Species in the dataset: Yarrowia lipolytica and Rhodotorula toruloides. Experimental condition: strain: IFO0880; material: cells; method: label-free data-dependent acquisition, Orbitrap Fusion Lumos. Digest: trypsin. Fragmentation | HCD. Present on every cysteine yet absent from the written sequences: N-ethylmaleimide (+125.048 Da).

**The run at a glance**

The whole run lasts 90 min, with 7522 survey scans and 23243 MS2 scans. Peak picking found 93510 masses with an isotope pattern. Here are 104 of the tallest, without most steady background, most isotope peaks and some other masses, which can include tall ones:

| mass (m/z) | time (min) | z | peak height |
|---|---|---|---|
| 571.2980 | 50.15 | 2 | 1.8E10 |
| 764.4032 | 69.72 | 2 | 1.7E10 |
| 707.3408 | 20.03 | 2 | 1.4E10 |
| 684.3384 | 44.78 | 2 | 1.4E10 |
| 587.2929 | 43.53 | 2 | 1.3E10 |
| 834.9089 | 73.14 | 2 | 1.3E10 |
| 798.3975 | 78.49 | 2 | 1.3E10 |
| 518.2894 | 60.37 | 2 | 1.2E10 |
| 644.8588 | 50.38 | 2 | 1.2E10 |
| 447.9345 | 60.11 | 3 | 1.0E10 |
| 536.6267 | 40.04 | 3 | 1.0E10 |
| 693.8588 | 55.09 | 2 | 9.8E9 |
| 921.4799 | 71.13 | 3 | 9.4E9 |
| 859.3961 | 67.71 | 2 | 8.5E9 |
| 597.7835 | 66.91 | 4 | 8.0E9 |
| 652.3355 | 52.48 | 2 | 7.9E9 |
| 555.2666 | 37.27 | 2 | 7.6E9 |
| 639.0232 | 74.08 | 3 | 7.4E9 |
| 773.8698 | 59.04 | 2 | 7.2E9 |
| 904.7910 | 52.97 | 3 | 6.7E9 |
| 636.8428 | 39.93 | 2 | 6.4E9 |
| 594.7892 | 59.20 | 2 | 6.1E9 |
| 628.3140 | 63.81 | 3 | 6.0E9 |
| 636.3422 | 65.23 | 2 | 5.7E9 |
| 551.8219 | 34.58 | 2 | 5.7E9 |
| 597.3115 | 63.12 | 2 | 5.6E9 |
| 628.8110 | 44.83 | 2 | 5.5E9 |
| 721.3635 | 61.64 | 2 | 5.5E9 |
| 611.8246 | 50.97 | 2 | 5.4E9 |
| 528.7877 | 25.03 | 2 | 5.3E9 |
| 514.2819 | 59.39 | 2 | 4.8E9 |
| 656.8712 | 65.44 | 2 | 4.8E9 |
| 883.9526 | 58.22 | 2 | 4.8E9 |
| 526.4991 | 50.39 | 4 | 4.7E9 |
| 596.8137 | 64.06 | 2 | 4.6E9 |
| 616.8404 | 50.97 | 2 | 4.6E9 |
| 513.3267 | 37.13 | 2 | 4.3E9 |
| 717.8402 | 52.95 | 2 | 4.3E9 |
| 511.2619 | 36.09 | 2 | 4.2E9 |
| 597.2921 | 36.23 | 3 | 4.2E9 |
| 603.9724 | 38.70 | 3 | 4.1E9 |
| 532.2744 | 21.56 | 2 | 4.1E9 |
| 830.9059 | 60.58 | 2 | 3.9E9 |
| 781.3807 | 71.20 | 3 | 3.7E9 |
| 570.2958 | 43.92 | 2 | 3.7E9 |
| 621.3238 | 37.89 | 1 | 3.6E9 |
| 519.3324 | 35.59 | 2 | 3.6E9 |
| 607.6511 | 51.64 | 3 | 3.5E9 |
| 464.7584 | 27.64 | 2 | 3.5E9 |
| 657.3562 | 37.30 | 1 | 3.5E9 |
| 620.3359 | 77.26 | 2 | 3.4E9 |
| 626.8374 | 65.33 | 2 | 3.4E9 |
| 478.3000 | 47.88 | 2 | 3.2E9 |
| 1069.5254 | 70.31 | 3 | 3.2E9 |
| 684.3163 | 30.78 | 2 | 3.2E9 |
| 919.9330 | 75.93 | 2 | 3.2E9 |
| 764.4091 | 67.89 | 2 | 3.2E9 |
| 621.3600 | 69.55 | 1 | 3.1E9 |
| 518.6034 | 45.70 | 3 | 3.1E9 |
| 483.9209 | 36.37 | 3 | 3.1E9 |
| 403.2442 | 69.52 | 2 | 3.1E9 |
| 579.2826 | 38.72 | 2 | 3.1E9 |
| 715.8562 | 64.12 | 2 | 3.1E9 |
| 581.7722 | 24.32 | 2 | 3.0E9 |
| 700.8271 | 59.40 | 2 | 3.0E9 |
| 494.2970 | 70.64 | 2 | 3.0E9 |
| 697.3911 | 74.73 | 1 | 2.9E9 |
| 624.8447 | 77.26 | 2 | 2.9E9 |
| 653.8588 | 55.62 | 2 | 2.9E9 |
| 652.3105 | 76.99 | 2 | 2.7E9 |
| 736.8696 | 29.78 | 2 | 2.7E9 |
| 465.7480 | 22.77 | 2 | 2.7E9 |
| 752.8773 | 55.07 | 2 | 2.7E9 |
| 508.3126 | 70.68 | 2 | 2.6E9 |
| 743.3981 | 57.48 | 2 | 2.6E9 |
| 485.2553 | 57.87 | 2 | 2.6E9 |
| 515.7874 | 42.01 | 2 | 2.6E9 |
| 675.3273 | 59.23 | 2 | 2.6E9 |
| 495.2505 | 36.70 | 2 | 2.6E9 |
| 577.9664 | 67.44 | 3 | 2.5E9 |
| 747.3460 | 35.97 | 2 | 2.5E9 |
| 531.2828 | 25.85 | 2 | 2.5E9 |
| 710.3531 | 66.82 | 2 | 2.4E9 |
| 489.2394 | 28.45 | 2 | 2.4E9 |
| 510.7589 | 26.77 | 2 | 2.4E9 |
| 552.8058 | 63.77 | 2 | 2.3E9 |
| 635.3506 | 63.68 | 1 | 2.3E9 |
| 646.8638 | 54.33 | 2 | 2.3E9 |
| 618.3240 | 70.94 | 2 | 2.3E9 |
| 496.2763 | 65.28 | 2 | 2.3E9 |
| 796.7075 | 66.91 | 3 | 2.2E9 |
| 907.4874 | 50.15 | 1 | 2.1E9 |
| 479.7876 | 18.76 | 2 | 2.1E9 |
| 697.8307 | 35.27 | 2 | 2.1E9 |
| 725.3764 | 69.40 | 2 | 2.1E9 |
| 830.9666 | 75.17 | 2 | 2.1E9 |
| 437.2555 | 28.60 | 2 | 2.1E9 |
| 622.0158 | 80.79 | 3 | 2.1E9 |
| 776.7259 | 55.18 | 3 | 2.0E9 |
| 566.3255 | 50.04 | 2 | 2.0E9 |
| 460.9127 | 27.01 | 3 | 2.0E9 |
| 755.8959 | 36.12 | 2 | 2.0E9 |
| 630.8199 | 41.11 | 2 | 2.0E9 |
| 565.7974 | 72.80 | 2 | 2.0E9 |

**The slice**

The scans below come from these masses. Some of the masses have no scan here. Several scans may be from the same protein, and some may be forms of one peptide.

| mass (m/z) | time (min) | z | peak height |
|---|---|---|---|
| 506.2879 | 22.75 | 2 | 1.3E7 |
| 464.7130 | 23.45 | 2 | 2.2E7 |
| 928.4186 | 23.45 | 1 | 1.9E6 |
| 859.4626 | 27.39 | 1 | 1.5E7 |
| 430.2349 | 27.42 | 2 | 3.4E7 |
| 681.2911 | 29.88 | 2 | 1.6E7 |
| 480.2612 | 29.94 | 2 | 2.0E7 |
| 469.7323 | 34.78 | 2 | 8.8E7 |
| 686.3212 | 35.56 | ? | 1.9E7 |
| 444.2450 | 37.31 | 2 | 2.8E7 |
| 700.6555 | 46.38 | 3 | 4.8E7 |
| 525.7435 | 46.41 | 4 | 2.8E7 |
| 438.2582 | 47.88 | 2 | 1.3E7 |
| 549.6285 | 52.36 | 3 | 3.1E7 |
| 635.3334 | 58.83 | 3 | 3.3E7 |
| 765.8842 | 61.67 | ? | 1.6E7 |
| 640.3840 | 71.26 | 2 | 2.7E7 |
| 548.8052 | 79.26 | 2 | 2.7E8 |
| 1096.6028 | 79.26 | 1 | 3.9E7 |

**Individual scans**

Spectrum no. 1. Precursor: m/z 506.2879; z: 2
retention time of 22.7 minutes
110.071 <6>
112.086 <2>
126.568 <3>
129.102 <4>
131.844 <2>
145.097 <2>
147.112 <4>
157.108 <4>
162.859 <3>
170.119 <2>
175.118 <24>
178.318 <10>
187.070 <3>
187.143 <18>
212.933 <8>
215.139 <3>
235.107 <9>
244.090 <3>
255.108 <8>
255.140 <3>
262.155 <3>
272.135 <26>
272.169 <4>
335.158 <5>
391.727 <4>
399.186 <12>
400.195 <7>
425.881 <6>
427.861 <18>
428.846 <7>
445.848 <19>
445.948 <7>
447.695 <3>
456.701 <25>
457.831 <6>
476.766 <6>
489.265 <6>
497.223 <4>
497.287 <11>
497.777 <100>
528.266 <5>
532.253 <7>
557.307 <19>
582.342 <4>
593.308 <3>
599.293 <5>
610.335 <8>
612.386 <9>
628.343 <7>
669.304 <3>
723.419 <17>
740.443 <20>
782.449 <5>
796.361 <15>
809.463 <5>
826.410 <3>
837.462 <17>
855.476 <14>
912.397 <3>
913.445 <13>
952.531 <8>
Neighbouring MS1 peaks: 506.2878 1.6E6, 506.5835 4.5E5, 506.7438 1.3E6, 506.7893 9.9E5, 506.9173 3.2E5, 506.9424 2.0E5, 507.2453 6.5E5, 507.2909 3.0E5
Peak identities: imm R-NH3 112.086, y1-H2O 157.108, y1 175.118, b2-NH3 255.108, b2 272.135, b3 400.195, precursor-H2O^2 497.287, precursor-NH3^2 497.777, a5 582.342, b5-NH3 593.308, b5 610.335, y5 612.386, b6 723.419, y6 740.443, a7 809.463, b7 837.462, y7 855.476
Assignment: RDQPLLNR - firm
Protein: BY PROTMAP: gi|472581160|gb|EMS18909.1| nuclear pore complex protein Nup214 [Rhodosporidium toruloides NP11] gi|647402806|emb|CDR49007.1| RHTO0S22e01134g1_1 [Rhodosporidium toruloides] (FGENESH: predicted gene_15.166, A0A0K3CN15)

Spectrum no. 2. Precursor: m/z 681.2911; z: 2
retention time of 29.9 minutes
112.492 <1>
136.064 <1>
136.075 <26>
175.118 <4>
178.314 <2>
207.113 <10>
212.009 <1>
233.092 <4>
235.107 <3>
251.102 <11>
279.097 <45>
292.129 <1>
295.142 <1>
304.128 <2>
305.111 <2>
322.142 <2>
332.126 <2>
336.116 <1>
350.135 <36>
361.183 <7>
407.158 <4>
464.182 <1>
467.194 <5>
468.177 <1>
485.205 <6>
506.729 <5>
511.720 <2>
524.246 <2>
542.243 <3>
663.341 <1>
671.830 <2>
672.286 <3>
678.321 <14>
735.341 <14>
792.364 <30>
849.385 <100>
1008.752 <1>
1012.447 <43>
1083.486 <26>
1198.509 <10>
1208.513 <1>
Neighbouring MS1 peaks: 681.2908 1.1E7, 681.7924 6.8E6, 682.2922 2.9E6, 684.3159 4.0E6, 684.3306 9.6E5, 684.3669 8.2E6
Peak identities: imm Y 136.075, y1 175.118, internal AY-CO 207.113, internal AY 235.107, a2 251.102, b2 279.097, internal AYG 292.129, a3 322.142, b3-H2O 332.126, b3 350.135, y3 361.183, internal DAYG 407.158, y10^2 506.729, y4 524.246, y11^2 542.243, precursor-H2O^2 672.286, y6 678.321, y7 735.341, y8 792.364, y9 849.385, y10 1012.447, y11 1083.486, y12 1198.509
Assignment: YDAYGGGPGYGER - firm
Protein: BY PROTMAP: gi|472582411|gb|EMS20097.1| transformer-SR ribonucleoprotein [Rhodosporidium toruloides NP11] gi|647402461|emb|CDR48717.1| RHTO0S19e03136g1_1 [Rhodosporidium toruloides] (FGENESH: predicted gene_13.265, A0A0K3CLN8)

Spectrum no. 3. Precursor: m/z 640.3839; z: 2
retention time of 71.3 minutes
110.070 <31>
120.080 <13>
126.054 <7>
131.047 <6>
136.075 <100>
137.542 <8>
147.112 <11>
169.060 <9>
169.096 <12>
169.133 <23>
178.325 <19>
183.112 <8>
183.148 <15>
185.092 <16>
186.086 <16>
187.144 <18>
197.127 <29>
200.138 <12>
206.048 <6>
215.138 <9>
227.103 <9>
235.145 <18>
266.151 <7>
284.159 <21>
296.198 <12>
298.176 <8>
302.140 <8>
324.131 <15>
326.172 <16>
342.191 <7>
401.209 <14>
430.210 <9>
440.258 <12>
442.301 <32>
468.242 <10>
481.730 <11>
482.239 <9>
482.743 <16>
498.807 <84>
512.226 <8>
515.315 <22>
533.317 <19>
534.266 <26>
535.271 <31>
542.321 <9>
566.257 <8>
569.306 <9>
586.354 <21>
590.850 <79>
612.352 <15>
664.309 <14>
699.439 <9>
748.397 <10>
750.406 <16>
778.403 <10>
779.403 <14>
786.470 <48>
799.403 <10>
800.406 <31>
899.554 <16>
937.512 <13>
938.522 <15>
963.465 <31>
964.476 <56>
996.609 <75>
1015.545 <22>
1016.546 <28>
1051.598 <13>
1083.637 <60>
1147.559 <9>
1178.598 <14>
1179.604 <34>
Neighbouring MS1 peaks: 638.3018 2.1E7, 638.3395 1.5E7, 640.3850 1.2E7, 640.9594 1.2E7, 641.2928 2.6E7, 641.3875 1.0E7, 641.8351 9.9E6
Peak identities: y1 147.112, a2 169.133, b2 197.127, b3-H2O 266.151, b3 284.159, internal SPL 298.176, y10^2 498.807, y5 515.315, y11-H2O^2 533.317, y11^2 542.321, y6 586.354, y12^2 590.850, y7 699.439, y8 786.470, y9 899.554, y10 996.609, y11 1083.637
Assignment: VPSPLSLAPSALK - firm
Protein: BY PROTMAP: gi|472581160|gb|EMS18909.1| nuclear pore complex protein Nup214 [Rhodosporidium toruloides NP11] gi|647402806|emb|CDR49007.1| RHTO0S22e01134g1_1 [Rhodosporidium toruloides] (FGENESH: predicted gene_15.166, A0A0K3CN15)

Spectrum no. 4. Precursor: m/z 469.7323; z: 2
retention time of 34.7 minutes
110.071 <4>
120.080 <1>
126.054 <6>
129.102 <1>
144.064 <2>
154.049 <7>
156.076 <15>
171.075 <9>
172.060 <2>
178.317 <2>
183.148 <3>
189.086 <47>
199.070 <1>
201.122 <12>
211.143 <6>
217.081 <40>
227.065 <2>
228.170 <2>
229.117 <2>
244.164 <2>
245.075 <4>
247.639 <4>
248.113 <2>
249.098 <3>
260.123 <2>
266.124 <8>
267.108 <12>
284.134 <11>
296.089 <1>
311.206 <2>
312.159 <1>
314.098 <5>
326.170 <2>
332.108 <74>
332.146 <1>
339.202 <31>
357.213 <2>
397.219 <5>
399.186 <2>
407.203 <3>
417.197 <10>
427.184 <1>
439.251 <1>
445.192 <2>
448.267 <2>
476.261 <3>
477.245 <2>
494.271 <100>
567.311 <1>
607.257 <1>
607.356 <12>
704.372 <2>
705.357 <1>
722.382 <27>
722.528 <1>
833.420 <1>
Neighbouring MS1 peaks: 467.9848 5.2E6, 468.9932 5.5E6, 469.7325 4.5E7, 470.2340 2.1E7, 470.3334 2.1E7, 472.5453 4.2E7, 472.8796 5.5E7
Peak identities: imm H 110.071, y1 156.076, internal IP-CO 183.148, a2 189.086, b2-H2O 199.070, internal DI-CO 201.122, internal IP 211.143, b2 217.081, internal ED-H2O 227.065, internal DI 229.117, internal ED 245.075, y4^2 247.639, y2-H2O 266.124, y2-NH3 267.108, y2 284.134, b3-H2O 314.098, internal DIP 326.170, b3 332.108, internal PLQ 339.202, y3 397.219, a4 417.197, b4-H2O 427.184, internal DIPL 439.251, b4 445.192, y4-H2O 476.261, y4-NH3 477.245, y4 494.271, y5 607.356, y6-H2O 704.372, y6-NH3 705.357, y6 722.382, y7-H2O 833.420
Assignment: SEDIPLQH - firm
Protein: Aconitate hydratase, mitochondrial (AAT19DRAFT_11624, A0A2S9ZW40)

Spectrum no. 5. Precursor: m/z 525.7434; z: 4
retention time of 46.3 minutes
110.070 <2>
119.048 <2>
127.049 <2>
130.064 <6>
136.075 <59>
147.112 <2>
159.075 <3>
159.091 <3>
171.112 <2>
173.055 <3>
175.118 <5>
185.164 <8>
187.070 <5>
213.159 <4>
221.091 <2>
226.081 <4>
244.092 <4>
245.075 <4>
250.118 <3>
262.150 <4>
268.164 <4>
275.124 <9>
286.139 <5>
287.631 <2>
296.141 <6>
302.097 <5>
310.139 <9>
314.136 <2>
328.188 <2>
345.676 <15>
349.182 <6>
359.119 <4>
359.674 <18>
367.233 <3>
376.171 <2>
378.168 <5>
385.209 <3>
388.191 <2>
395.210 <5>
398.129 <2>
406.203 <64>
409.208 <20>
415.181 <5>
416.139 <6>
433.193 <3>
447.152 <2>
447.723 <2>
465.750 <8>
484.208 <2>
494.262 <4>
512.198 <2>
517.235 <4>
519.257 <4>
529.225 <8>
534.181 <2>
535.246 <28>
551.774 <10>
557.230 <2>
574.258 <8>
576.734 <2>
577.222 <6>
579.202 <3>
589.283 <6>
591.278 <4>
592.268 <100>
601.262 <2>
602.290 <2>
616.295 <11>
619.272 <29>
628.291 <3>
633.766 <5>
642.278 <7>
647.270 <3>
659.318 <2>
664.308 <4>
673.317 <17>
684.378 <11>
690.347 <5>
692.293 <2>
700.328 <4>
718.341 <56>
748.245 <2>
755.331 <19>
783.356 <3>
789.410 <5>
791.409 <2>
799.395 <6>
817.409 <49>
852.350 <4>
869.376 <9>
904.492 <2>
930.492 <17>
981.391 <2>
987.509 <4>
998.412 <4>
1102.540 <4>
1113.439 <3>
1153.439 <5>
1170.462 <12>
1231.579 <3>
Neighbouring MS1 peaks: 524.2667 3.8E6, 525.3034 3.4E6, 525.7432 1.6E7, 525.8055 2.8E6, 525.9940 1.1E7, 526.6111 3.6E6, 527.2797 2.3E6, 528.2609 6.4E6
Peak identities: imm H 110.070, imm Y 136.075, internal TG 159.075, imm W 159.091, internal IG 171.112, internal GD 173.055, y1 175.118, internal VI-CO 185.164, internal GE 187.070, internal VI 213.159, internal YG 221.091, internal EN-H2O 226.081, internal EN 244.092, internal DE 245.075, y2 262.150, b2 275.124, internal IGD 286.139, y6-H2O^2 287.631, internal GDE 302.097, b5^2 310.139, y3 349.182, internal DEN 359.119, b6^2 359.674, b3 376.171, y7^2 378.168, internal VIGD 385.209, y4-H2O 388.191, y4 406.203, b7^2 409.208, b4-H2O 415.181, internal GDEN 416.139, b4 433.193, b8^2 465.750, b9^2 494.262, y5-H2O 517.235, y5 535.246, b10^2 551.774, y10^2 557.230, y6-H2O 574.258, y11-H2O^2 576.734, y11-NH3^2 577.222, a5 591.278, y6 592.268, b5-H2O 601.262, b11^2 616.295, b5 619.272, y12-NH3^2 633.766, y12^2 642.278, b12-H2O^2 664.308, b12^2 673.317, a6 690.347, b6-H2O 700.328, b6 718.341, y7 755.331, b14^2 783.356, a7 789.410, b7-H2O 799.395, b7 817.409, y8-NH3 852.350, y8 869.376, b8 930.492, y9-NH3 981.391, b9 987.509, y9 998.412, b10 1102.540, y10 1113.439, y11-NH3 1153.439, y11 1170.462, b11 1231.579
Assignment: HHTGWVVIGDENYGEGSSR - firm
Protein: Aconitate hydratase, mitochondrial (AAT19DRAFT_11624, A0A2S9ZW40)

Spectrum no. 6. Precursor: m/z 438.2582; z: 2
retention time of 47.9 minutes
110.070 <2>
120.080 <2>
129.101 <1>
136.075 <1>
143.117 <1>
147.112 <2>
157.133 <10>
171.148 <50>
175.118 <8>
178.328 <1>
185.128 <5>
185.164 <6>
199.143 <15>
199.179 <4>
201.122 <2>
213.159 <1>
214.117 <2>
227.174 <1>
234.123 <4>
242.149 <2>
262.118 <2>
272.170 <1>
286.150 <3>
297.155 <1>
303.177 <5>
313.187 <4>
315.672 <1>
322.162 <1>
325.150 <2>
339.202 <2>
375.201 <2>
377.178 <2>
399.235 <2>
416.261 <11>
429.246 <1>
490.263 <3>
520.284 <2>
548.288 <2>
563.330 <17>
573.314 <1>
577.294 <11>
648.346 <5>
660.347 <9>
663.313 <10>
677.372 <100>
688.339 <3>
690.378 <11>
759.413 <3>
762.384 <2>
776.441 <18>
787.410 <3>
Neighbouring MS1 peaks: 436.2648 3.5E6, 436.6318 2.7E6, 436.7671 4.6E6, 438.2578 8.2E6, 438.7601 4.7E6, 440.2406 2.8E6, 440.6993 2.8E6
Peak identities: imm F 120.080, a2 171.148, y1 175.118, b2 199.143, internal VN 214.117, internal NF-CO 234.123, internal LQ 242.149, internal NF 262.118, y2-NH3 286.150, y2 303.177, b3 313.187, internal NFL 375.201, y3-NH3 399.235, y3 416.261, y4 563.330, y5-NH3 660.347, y5 677.372, y6-NH3 759.413, y6 776.441
Assignment: VVNFLQR - firm
Protein: BY PROTMAP: gi|472587466|gb|EMS24962.1| C6 transcription factor [Rhodosporidium toruloides NP11] gi|647398515|emb|CDR42531.1| RHTO0S07e00562g1_1 [Rhodosporidium toruloides] (FGENESH: predicted gene_12.21, A0A0K3CNF7)

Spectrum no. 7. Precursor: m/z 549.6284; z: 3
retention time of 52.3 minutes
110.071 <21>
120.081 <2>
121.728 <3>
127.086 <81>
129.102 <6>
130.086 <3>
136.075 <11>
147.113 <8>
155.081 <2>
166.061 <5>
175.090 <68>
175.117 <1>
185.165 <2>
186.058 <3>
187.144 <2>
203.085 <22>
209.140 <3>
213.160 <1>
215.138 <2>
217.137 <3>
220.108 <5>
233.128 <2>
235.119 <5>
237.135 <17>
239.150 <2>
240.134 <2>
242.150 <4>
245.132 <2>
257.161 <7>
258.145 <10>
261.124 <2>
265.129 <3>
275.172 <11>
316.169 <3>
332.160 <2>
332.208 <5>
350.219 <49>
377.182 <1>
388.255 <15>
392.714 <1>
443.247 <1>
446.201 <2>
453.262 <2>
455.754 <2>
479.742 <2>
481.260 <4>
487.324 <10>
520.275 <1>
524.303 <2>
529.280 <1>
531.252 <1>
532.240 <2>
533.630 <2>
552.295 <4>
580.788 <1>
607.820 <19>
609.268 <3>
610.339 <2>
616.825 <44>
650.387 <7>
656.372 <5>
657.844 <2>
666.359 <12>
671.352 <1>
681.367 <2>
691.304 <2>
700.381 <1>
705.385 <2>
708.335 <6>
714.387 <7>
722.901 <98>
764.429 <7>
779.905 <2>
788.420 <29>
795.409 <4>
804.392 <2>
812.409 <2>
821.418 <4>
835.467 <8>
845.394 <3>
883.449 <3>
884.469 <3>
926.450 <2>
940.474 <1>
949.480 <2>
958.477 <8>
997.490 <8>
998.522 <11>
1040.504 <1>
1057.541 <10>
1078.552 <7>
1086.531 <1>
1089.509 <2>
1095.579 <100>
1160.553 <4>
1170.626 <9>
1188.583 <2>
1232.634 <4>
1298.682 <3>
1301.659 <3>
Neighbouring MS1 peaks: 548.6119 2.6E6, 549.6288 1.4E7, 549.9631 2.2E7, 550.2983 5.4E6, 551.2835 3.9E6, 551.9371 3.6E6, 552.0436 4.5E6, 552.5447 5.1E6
Peak identities: imm H 110.071, y1-H2O 129.102, y1-NH3 130.086, imm Y 136.075, y1 147.113, a2 175.090, internal LV-CO 185.165, b2 203.085, internal VH-CO 209.140, internal LV 213.160, internal ML-CO 217.137, internal PY-CO 233.128, internal HP 235.119, internal VH 237.135, internal IQ 242.150, internal ML 245.132, y2-H2O 257.161, y2-NH3 258.145, internal PY 261.124, y2 275.172, b3 316.169, internal PYA 332.160, internal LVH 350.219, internal NYV 377.182, y3 388.255, internal PYAN 446.201, internal MLVH 481.260, y4 487.324, a5 524.303, b5 552.295, internal PYANY 609.268, y10^2 616.825, y5 650.387, y11-NH3^2 657.844, y11^2 666.359, internal PYANYV 708.335, y12-NH3^2 714.387, y12^2 722.901, y6 764.429, y13-NH3^2 779.905, y13^2 788.420, b7 812.409, y7 835.467, b8 883.449, b9 997.490, y8 998.522, y9-NH3 1078.552, y9 1095.579, b10 1160.553, y10 1232.634
Assignment: AMLVHPYANYVIQK - firm
Protein: Pumilio homology domain family member 3 (FGENESH: predicted gene_3.535, A0A0K3CBF8)

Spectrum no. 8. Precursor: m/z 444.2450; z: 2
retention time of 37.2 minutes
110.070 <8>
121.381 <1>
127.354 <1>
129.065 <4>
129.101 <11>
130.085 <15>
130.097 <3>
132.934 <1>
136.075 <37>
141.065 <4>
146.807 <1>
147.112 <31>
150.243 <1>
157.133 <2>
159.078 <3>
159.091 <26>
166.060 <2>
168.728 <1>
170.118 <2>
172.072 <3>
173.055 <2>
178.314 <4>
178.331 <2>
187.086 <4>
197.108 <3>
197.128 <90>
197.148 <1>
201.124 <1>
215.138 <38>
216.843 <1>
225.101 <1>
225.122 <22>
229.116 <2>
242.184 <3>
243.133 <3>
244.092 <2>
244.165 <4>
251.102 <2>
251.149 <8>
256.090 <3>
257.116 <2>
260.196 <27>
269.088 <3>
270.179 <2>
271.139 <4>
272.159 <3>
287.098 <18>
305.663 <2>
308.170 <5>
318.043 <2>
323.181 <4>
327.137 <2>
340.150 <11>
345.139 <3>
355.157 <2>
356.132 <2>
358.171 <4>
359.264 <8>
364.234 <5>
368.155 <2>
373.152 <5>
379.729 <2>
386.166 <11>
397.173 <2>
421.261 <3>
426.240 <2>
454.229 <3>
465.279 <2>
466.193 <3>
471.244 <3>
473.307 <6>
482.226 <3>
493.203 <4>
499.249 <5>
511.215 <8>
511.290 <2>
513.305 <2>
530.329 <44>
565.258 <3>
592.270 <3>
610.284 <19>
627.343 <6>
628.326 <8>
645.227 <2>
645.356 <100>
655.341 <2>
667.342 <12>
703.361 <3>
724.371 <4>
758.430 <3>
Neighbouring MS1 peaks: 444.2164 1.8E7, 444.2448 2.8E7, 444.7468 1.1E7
Peak identities: y1-H2O 129.101, y1-NH3 130.085, y1 147.112, internal GN 172.072, internal DG 173.055, internal LD-CO 201.124, a2 215.138, b2-H2O 225.122, internal LD 229.116, y2-H2O 242.184, b2 243.133, y2 260.196, internal GNV 271.139, internal DGN 287.098, y6^2 323.181, b3-H2O 340.150, y3 359.264, y7^2 379.729, internal DGNV 386.166, b4-H2O 397.173, y4 473.307, b5-H2O 511.215, y5-NH3 513.305, y5 530.329, b6-H2O 610.284, y6-H2O 627.343, y6-NH3 628.326, y6 645.356, y7 758.430
Assignment: ELDGNVLK - firm
Protein: Pumilio homology domain family member 3 (FGENESH: predicted gene_3.535, A0A0K3CBF8)

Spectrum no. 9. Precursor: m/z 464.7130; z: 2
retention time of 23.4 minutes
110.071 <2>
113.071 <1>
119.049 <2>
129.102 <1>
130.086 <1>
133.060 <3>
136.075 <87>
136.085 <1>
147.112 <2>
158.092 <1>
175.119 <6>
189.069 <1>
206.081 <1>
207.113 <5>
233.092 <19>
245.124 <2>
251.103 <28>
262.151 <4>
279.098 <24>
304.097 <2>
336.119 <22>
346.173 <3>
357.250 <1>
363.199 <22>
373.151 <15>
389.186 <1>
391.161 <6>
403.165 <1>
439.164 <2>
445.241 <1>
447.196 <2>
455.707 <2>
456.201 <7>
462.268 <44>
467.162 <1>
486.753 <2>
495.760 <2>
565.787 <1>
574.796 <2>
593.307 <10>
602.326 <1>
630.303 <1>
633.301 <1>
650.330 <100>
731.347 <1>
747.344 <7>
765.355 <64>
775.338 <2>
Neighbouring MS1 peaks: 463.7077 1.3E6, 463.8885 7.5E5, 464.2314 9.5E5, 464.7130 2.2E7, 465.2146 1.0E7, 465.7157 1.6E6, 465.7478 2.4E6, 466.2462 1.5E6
Peak identities: imm Y 136.075, y1-NH3 158.092, y1 175.119, internal GM 189.069, y2-NH3 245.124, a2 251.103, y2 262.151, b2 279.098, internal DGM 304.097, b3 336.119, y3-NH3 346.173, y3 363.199, internal GMVT 389.186, internal DGMV 403.165, a4 439.164, y4-NH3 445.241, precursor-H2O^2 455.707, precursor-NH3^2 456.201, y4 462.268, b4 467.162, y5 593.307, y6-NH3 633.301, y6 650.330, y7-H2O 747.344, y7 765.355
Assignment: YDGMVTSR - firm
Protein: BY PROTMAP: gi|472581160|gb|EMS18909.1| nuclear pore complex protein Nup214 [Rhodosporidium toruloides NP11] gi|647402806|emb|CDR49007.1| RHTO0S22e01134g1_1 [Rhodosporidium toruloides] (FGENESH: predicted gene_15.166, A0A0K3CN15)

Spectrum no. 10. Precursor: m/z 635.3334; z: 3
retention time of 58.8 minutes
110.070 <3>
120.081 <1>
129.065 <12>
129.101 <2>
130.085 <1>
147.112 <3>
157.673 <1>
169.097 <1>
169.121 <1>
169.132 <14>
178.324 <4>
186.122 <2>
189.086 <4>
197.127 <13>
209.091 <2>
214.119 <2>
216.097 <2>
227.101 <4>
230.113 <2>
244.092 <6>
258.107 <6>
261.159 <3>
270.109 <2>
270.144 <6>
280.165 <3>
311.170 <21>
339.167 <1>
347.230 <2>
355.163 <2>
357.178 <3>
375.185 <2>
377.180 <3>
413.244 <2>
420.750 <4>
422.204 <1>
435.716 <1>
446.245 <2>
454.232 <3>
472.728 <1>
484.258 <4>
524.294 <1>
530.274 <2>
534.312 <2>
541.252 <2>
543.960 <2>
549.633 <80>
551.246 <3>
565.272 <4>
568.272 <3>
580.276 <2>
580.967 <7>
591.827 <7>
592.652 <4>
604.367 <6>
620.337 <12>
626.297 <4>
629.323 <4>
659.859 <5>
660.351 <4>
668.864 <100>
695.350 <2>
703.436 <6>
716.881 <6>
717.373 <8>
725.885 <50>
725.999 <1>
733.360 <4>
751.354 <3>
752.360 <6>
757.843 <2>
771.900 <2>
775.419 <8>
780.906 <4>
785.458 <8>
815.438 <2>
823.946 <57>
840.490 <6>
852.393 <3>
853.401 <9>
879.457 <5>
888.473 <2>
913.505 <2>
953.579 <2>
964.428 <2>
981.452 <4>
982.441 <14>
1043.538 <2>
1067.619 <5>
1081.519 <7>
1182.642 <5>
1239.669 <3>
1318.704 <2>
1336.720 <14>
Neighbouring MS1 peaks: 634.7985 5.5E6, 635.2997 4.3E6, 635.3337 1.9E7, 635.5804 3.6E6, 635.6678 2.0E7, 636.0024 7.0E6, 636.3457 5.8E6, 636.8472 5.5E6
Peak identities: imm H 110.070, b2 129.065, y1-H2O 129.101, y1-NH3 130.085, y1 147.112, internal PV-CO 169.132, internal VN-CO 186.122, internal PV 197.127, internal EP-H2O 209.091, internal VN 214.119, internal EP 227.101, a3 230.113, b3 258.107, internal PGN(+0.98) 270.109, internal PVN 311.170, y3 347.230, b4 355.163, y8^2 420.750, b5 454.232, y10^2 534.312, y16^3 549.633, b6-NH3 551.246, b6 568.272, internal PVNPGN(+0.98) 580.276, y11^2 591.827, y17^3 592.652, y6 604.367, y12^2 620.337, precursor-H2O^3 629.323, y13-H2O^2 659.859, y13-NH3^2 660.351, y13^2 668.864, y7 703.436, y14-H2O^2 716.881, y14-NH3^2 717.373, y14^2 725.885, y15^2 775.419, y16-NH3^2 815.438, y16^2 823.946, y8 840.490, b18^2 879.457, y17^2 888.473, y9 953.579, y10 1067.619, y11 1182.642, y12 1239.669, y13-H2O 1318.704, y13 1336.720
Assignment: GAEPVNPGN(+0.98)NLHVSGLSLK - firm
Protein: BY PROTMAP: gi|472582411|gb|EMS20097.1| transformer-SR ribonucleoprotein [Rhodosporidium toruloides NP11] gi|647402461|emb|CDR48717.1| RHTO0S19e03136g1_1 [Rhodosporidium toruloides] (FGENESH: predicted gene_13.265, A0A0K3CLN8)

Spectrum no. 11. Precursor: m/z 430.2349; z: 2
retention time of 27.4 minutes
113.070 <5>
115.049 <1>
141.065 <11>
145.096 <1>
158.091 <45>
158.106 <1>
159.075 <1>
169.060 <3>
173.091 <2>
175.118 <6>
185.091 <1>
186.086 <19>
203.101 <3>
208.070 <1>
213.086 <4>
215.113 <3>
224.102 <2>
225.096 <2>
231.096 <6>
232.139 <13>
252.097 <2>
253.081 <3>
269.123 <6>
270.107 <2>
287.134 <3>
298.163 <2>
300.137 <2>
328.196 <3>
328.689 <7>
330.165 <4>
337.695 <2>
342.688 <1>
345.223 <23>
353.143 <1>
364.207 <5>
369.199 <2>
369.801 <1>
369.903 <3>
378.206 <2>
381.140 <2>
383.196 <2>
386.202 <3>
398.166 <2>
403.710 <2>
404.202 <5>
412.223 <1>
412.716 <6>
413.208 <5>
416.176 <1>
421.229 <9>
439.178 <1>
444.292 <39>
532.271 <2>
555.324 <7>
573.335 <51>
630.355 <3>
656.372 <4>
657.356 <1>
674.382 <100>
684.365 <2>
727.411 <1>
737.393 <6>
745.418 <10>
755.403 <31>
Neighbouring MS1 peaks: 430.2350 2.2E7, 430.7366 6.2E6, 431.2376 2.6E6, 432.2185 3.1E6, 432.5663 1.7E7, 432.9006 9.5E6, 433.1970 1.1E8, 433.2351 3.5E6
Peak identities: internal AT-CO 145.096, a2 158.091, b2-NH3 169.060, internal AT 173.091, y1 175.118, b2 186.086, internal TE-CO 203.101, internal TE-H2O 213.086, y2-NH3 215.113, internal TE 231.096, y2 232.139, b3-H2O 269.123, b3-NH3 270.107, b3 287.134, y3-NH3 328.196, y6-H2O^2 328.689, internal TEV 330.165, y6^2 337.695, y3 345.223, y7-H2O^2 364.207, b4-H2O 398.166, b4 416.176, precursor-H2O^2 421.229, y4 444.292, y5-H2O 555.324, y5 573.335, y6-H2O 656.372, y6-NH3 657.356, y6 674.382, y7-H2O 727.411, y7 745.418
Assignment: NATEVLGR - firm
Protein: BY PROTMAP: gi|472582411|gb|EMS20097.1| transformer-SR ribonucleoprotein [Rhodosporidium toruloides NP11] gi|647402461|emb|CDR48717.1| RHTO0S19e03136g1_1 [Rhodosporidium toruloides] (FGENESH: predicted gene_13.265, A0A0K3CLN8)

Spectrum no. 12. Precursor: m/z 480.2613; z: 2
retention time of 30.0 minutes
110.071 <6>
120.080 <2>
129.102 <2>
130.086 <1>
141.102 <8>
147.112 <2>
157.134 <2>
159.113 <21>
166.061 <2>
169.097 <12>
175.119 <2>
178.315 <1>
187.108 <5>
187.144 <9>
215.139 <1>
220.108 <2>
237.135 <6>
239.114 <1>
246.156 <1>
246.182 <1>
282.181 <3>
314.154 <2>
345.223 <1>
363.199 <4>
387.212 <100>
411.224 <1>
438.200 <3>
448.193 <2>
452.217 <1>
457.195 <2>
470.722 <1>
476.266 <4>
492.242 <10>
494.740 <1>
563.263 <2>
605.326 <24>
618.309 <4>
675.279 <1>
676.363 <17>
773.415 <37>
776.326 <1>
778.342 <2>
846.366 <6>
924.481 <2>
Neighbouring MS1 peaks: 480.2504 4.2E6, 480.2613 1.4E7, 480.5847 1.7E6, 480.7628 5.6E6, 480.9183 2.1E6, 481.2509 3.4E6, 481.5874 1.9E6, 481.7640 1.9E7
Peak identities: a2 159.113, b2-H2O 169.097, y1 175.119, b2 187.108, internal PAI 282.181, y3 363.199, y7^2 387.212, internal PAIE 411.224, y4 492.242, y5 605.326, y6 676.363, y7 773.415
Assignment: SVPAIESTR - firm
Protein: Pumilio homology domain family member 3 (FGENESH: predicted gene_3.535, A0A0K3CBF8)

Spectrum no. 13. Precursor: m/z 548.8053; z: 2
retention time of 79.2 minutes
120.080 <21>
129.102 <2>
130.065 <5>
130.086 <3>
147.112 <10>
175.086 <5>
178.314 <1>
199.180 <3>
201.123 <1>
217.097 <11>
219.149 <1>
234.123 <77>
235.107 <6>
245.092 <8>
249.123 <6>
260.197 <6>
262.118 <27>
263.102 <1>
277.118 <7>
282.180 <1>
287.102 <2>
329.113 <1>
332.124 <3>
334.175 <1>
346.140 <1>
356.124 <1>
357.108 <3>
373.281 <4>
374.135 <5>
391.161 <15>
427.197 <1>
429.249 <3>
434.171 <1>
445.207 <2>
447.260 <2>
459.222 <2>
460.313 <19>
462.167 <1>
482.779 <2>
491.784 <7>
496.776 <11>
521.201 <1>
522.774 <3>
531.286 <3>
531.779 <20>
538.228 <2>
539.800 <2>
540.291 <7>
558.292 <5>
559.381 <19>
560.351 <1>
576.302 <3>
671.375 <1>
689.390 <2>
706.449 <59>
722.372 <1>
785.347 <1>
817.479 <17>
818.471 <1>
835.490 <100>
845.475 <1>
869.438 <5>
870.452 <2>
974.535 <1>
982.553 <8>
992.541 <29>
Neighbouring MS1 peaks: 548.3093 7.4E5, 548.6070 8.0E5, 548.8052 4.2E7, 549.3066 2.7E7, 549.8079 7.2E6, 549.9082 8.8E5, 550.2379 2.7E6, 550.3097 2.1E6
Peak identities: imm F 120.080, y1-H2O 129.102, y1-NH3 130.086, y1 147.112, internal SL 201.123, a2 234.123, b2-NH3 245.092, internal FE-CO 249.123, y2 260.197, b2 262.118, internal FE 277.118, internal FVS 334.175, y3 373.281, b3-NH3 374.135, b3 391.161, internal FVSL 447.260, y4 460.313, y8-H2O^2 482.779, y8^2 491.784, b4-NH3 521.201, b4 538.228, precursor-H2O^2 539.800, precursor-NH3^2 540.291, y5 559.381, y6 706.449, y7-H2O 817.479, y7-NH3 818.471, y7 835.490, y8 982.553
Assignment: NFEFVSLIK - firm
Protein: Nucleic acid-binding protein (FGENESH: predicted gene_8.117, A0A0K3CML8)

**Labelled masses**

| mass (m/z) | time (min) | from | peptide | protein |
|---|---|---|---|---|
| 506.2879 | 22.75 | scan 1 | RDQPLLNR | BY PROTMAP: gi|472581160|gb|EMS18909.1| nuclear pore complex protein Nup214 [Rhodosporidium toruloides NP11] gi|647402806|emb|CDR49007.1| RHTO0S22e01134g1_1 [Rhodosporidium toruloides] (A0A0K3CN15) |
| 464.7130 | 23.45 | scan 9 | YDGMVTSR | BY PROTMAP: gi|472581160|gb|EMS18909.1| nuclear pore complex protein Nup214 [Rhodosporidium toruloides NP11] gi|647402806|emb|CDR49007.1| RHTO0S22e01134g1_1 [Rhodosporidium toruloides] (A0A0K3CN15) |
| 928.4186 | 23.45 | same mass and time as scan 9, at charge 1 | YDGMVTSR | BY PROTMAP: gi|472581160|gb|EMS18909.1| nuclear pore complex protein Nup214 [Rhodosporidium toruloides NP11] gi|647402806|emb|CDR49007.1| RHTO0S22e01134g1_1 [Rhodosporidium toruloides] (A0A0K3CN15) |
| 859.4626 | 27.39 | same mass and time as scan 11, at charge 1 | NATEVLGR | BY PROTMAP: gi|472582411|gb|EMS20097.1| transformer-SR ribonucleoprotein [Rhodosporidium toruloides NP11] gi|647402461|emb|CDR48717.1| RHTO0S19e03136g1_1 [Rhodosporidium toruloides] (A0A0K3CLN8) |
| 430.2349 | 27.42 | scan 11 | NATEVLGR | BY PROTMAP: gi|472582411|gb|EMS20097.1| transformer-SR ribonucleoprotein [Rhodosporidium toruloides NP11] gi|647402461|emb|CDR48717.1| RHTO0S19e03136g1_1 [Rhodosporidium toruloides] (A0A0K3CLN8) |
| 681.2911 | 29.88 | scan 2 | YDAYGGGPGYGER | BY PROTMAP: gi|472582411|gb|EMS20097.1| transformer-SR ribonucleoprotein [Rhodosporidium toruloides NP11] gi|647402461|emb|CDR48717.1| RHTO0S19e03136g1_1 [Rhodosporidium toruloides] (A0A0K3CLN8) |
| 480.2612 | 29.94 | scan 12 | SVPAIESTR | Pumilio homology domain family member 3 (A0A0K3CBF8) |
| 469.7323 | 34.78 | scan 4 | SEDIPLQH | Aconitate hydratase, mitochondrial (A0A2S9ZW40) |
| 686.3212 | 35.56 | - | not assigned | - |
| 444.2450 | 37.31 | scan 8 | ELDGNVLK | Pumilio homology domain family member 3 (A0A0K3CBF8) |
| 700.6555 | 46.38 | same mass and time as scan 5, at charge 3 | HHTGWVVIGDENYGEGSSR | Aconitate hydratase, mitochondrial (A0A2S9ZW40) |
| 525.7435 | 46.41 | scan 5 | HHTGWVVIGDENYGEGSSR | Aconitate hydratase, mitochondrial (A0A2S9ZW40) |
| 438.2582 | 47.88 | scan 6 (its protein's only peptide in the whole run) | VVNFLQR | BY PROTMAP: gi|472587466|gb|EMS24962.1| C6 transcription factor [Rhodosporidium toruloides NP11] gi|647398515|emb|CDR42531.1| RHTO0S07e00562g1_1 [Rhodosporidium toruloides] (A0A0K3CNF7) (rests on one peptide) |
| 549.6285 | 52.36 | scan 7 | AMLVHPYANYVIQK | Pumilio homology domain family member 3 (A0A0K3CBF8) |
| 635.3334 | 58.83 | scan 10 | GAEPVNPGN(+0.98)NLHVSGLSLK | BY PROTMAP: gi|472582411|gb|EMS20097.1| transformer-SR ribonucleoprotein [Rhodosporidium toruloides NP11] gi|647402461|emb|CDR48717.1| RHTO0S19e03136g1_1 [Rhodosporidium toruloides] (A0A0K3CLN8) |
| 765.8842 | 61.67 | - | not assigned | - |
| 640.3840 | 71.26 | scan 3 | VPSPLSLAPSALK | BY PROTMAP: gi|472581160|gb|EMS18909.1| nuclear pore complex protein Nup214 [Rhodosporidium toruloides NP11] gi|647402806|emb|CDR49007.1| RHTO0S22e01134g1_1 [Rhodosporidium toruloides] (A0A0K3CN15) |
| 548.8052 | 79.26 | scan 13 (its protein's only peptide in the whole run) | NFEFVSLIK | Nucleic acid-binding protein (A0A0K3CML8) (rests on one peptide) |
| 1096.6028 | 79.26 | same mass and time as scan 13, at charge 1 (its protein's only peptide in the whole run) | NFEFVSLIK | Nucleic acid-binding protein (A0A0K3CML8) (rests on one peptide) |

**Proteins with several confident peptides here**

- Scans 1, 3 and 9: 3 peptides of BY PROTMAP: gi|472581160|gb|EMS18909.1| nuclear pore complex protein Nup214 [Rhodosporidium toruloides NP11] gi|647402806|emb|CDR49007.1| RHTO0S22e01134g1_1 [Rhodosporidium toruloides] (FGENESH: predicted gene_15.166, A0A0K3CN15). These scans cover residues 411-418, 1339-1351 and 1742-1749 of its 2160 residues.
- Scans 2, 10 and 11: 3 peptides of BY PROTMAP: gi|472582411|gb|EMS20097.1| transformer-SR ribonucleoprotein [Rhodosporidium toruloides NP11] gi|647402461|emb|CDR48717.1| RHTO0S19e03136g1_1 [Rhodosporidium toruloides] (FGENESH: predicted gene_13.265, A0A0K3CLN8). These scans cover residues 53-71, 123-130 and 157-169 of its 265 residues.
- Scans 4 and 5: 2 peptides of Aconitate hydratase, mitochondrial (AAT19DRAFT_11624, A0A2S9ZW40). These scans cover residues 656-674 and 752-759 of its 783 residues.
- Scans 7, 8 and 12: 3 peptides of Pumilio homology domain family member 3 (FGENESH: predicted gene_3.535, A0A0K3CBF8). These scans cover residues 56-64, 697-704 and 855-868 of its 949 residues.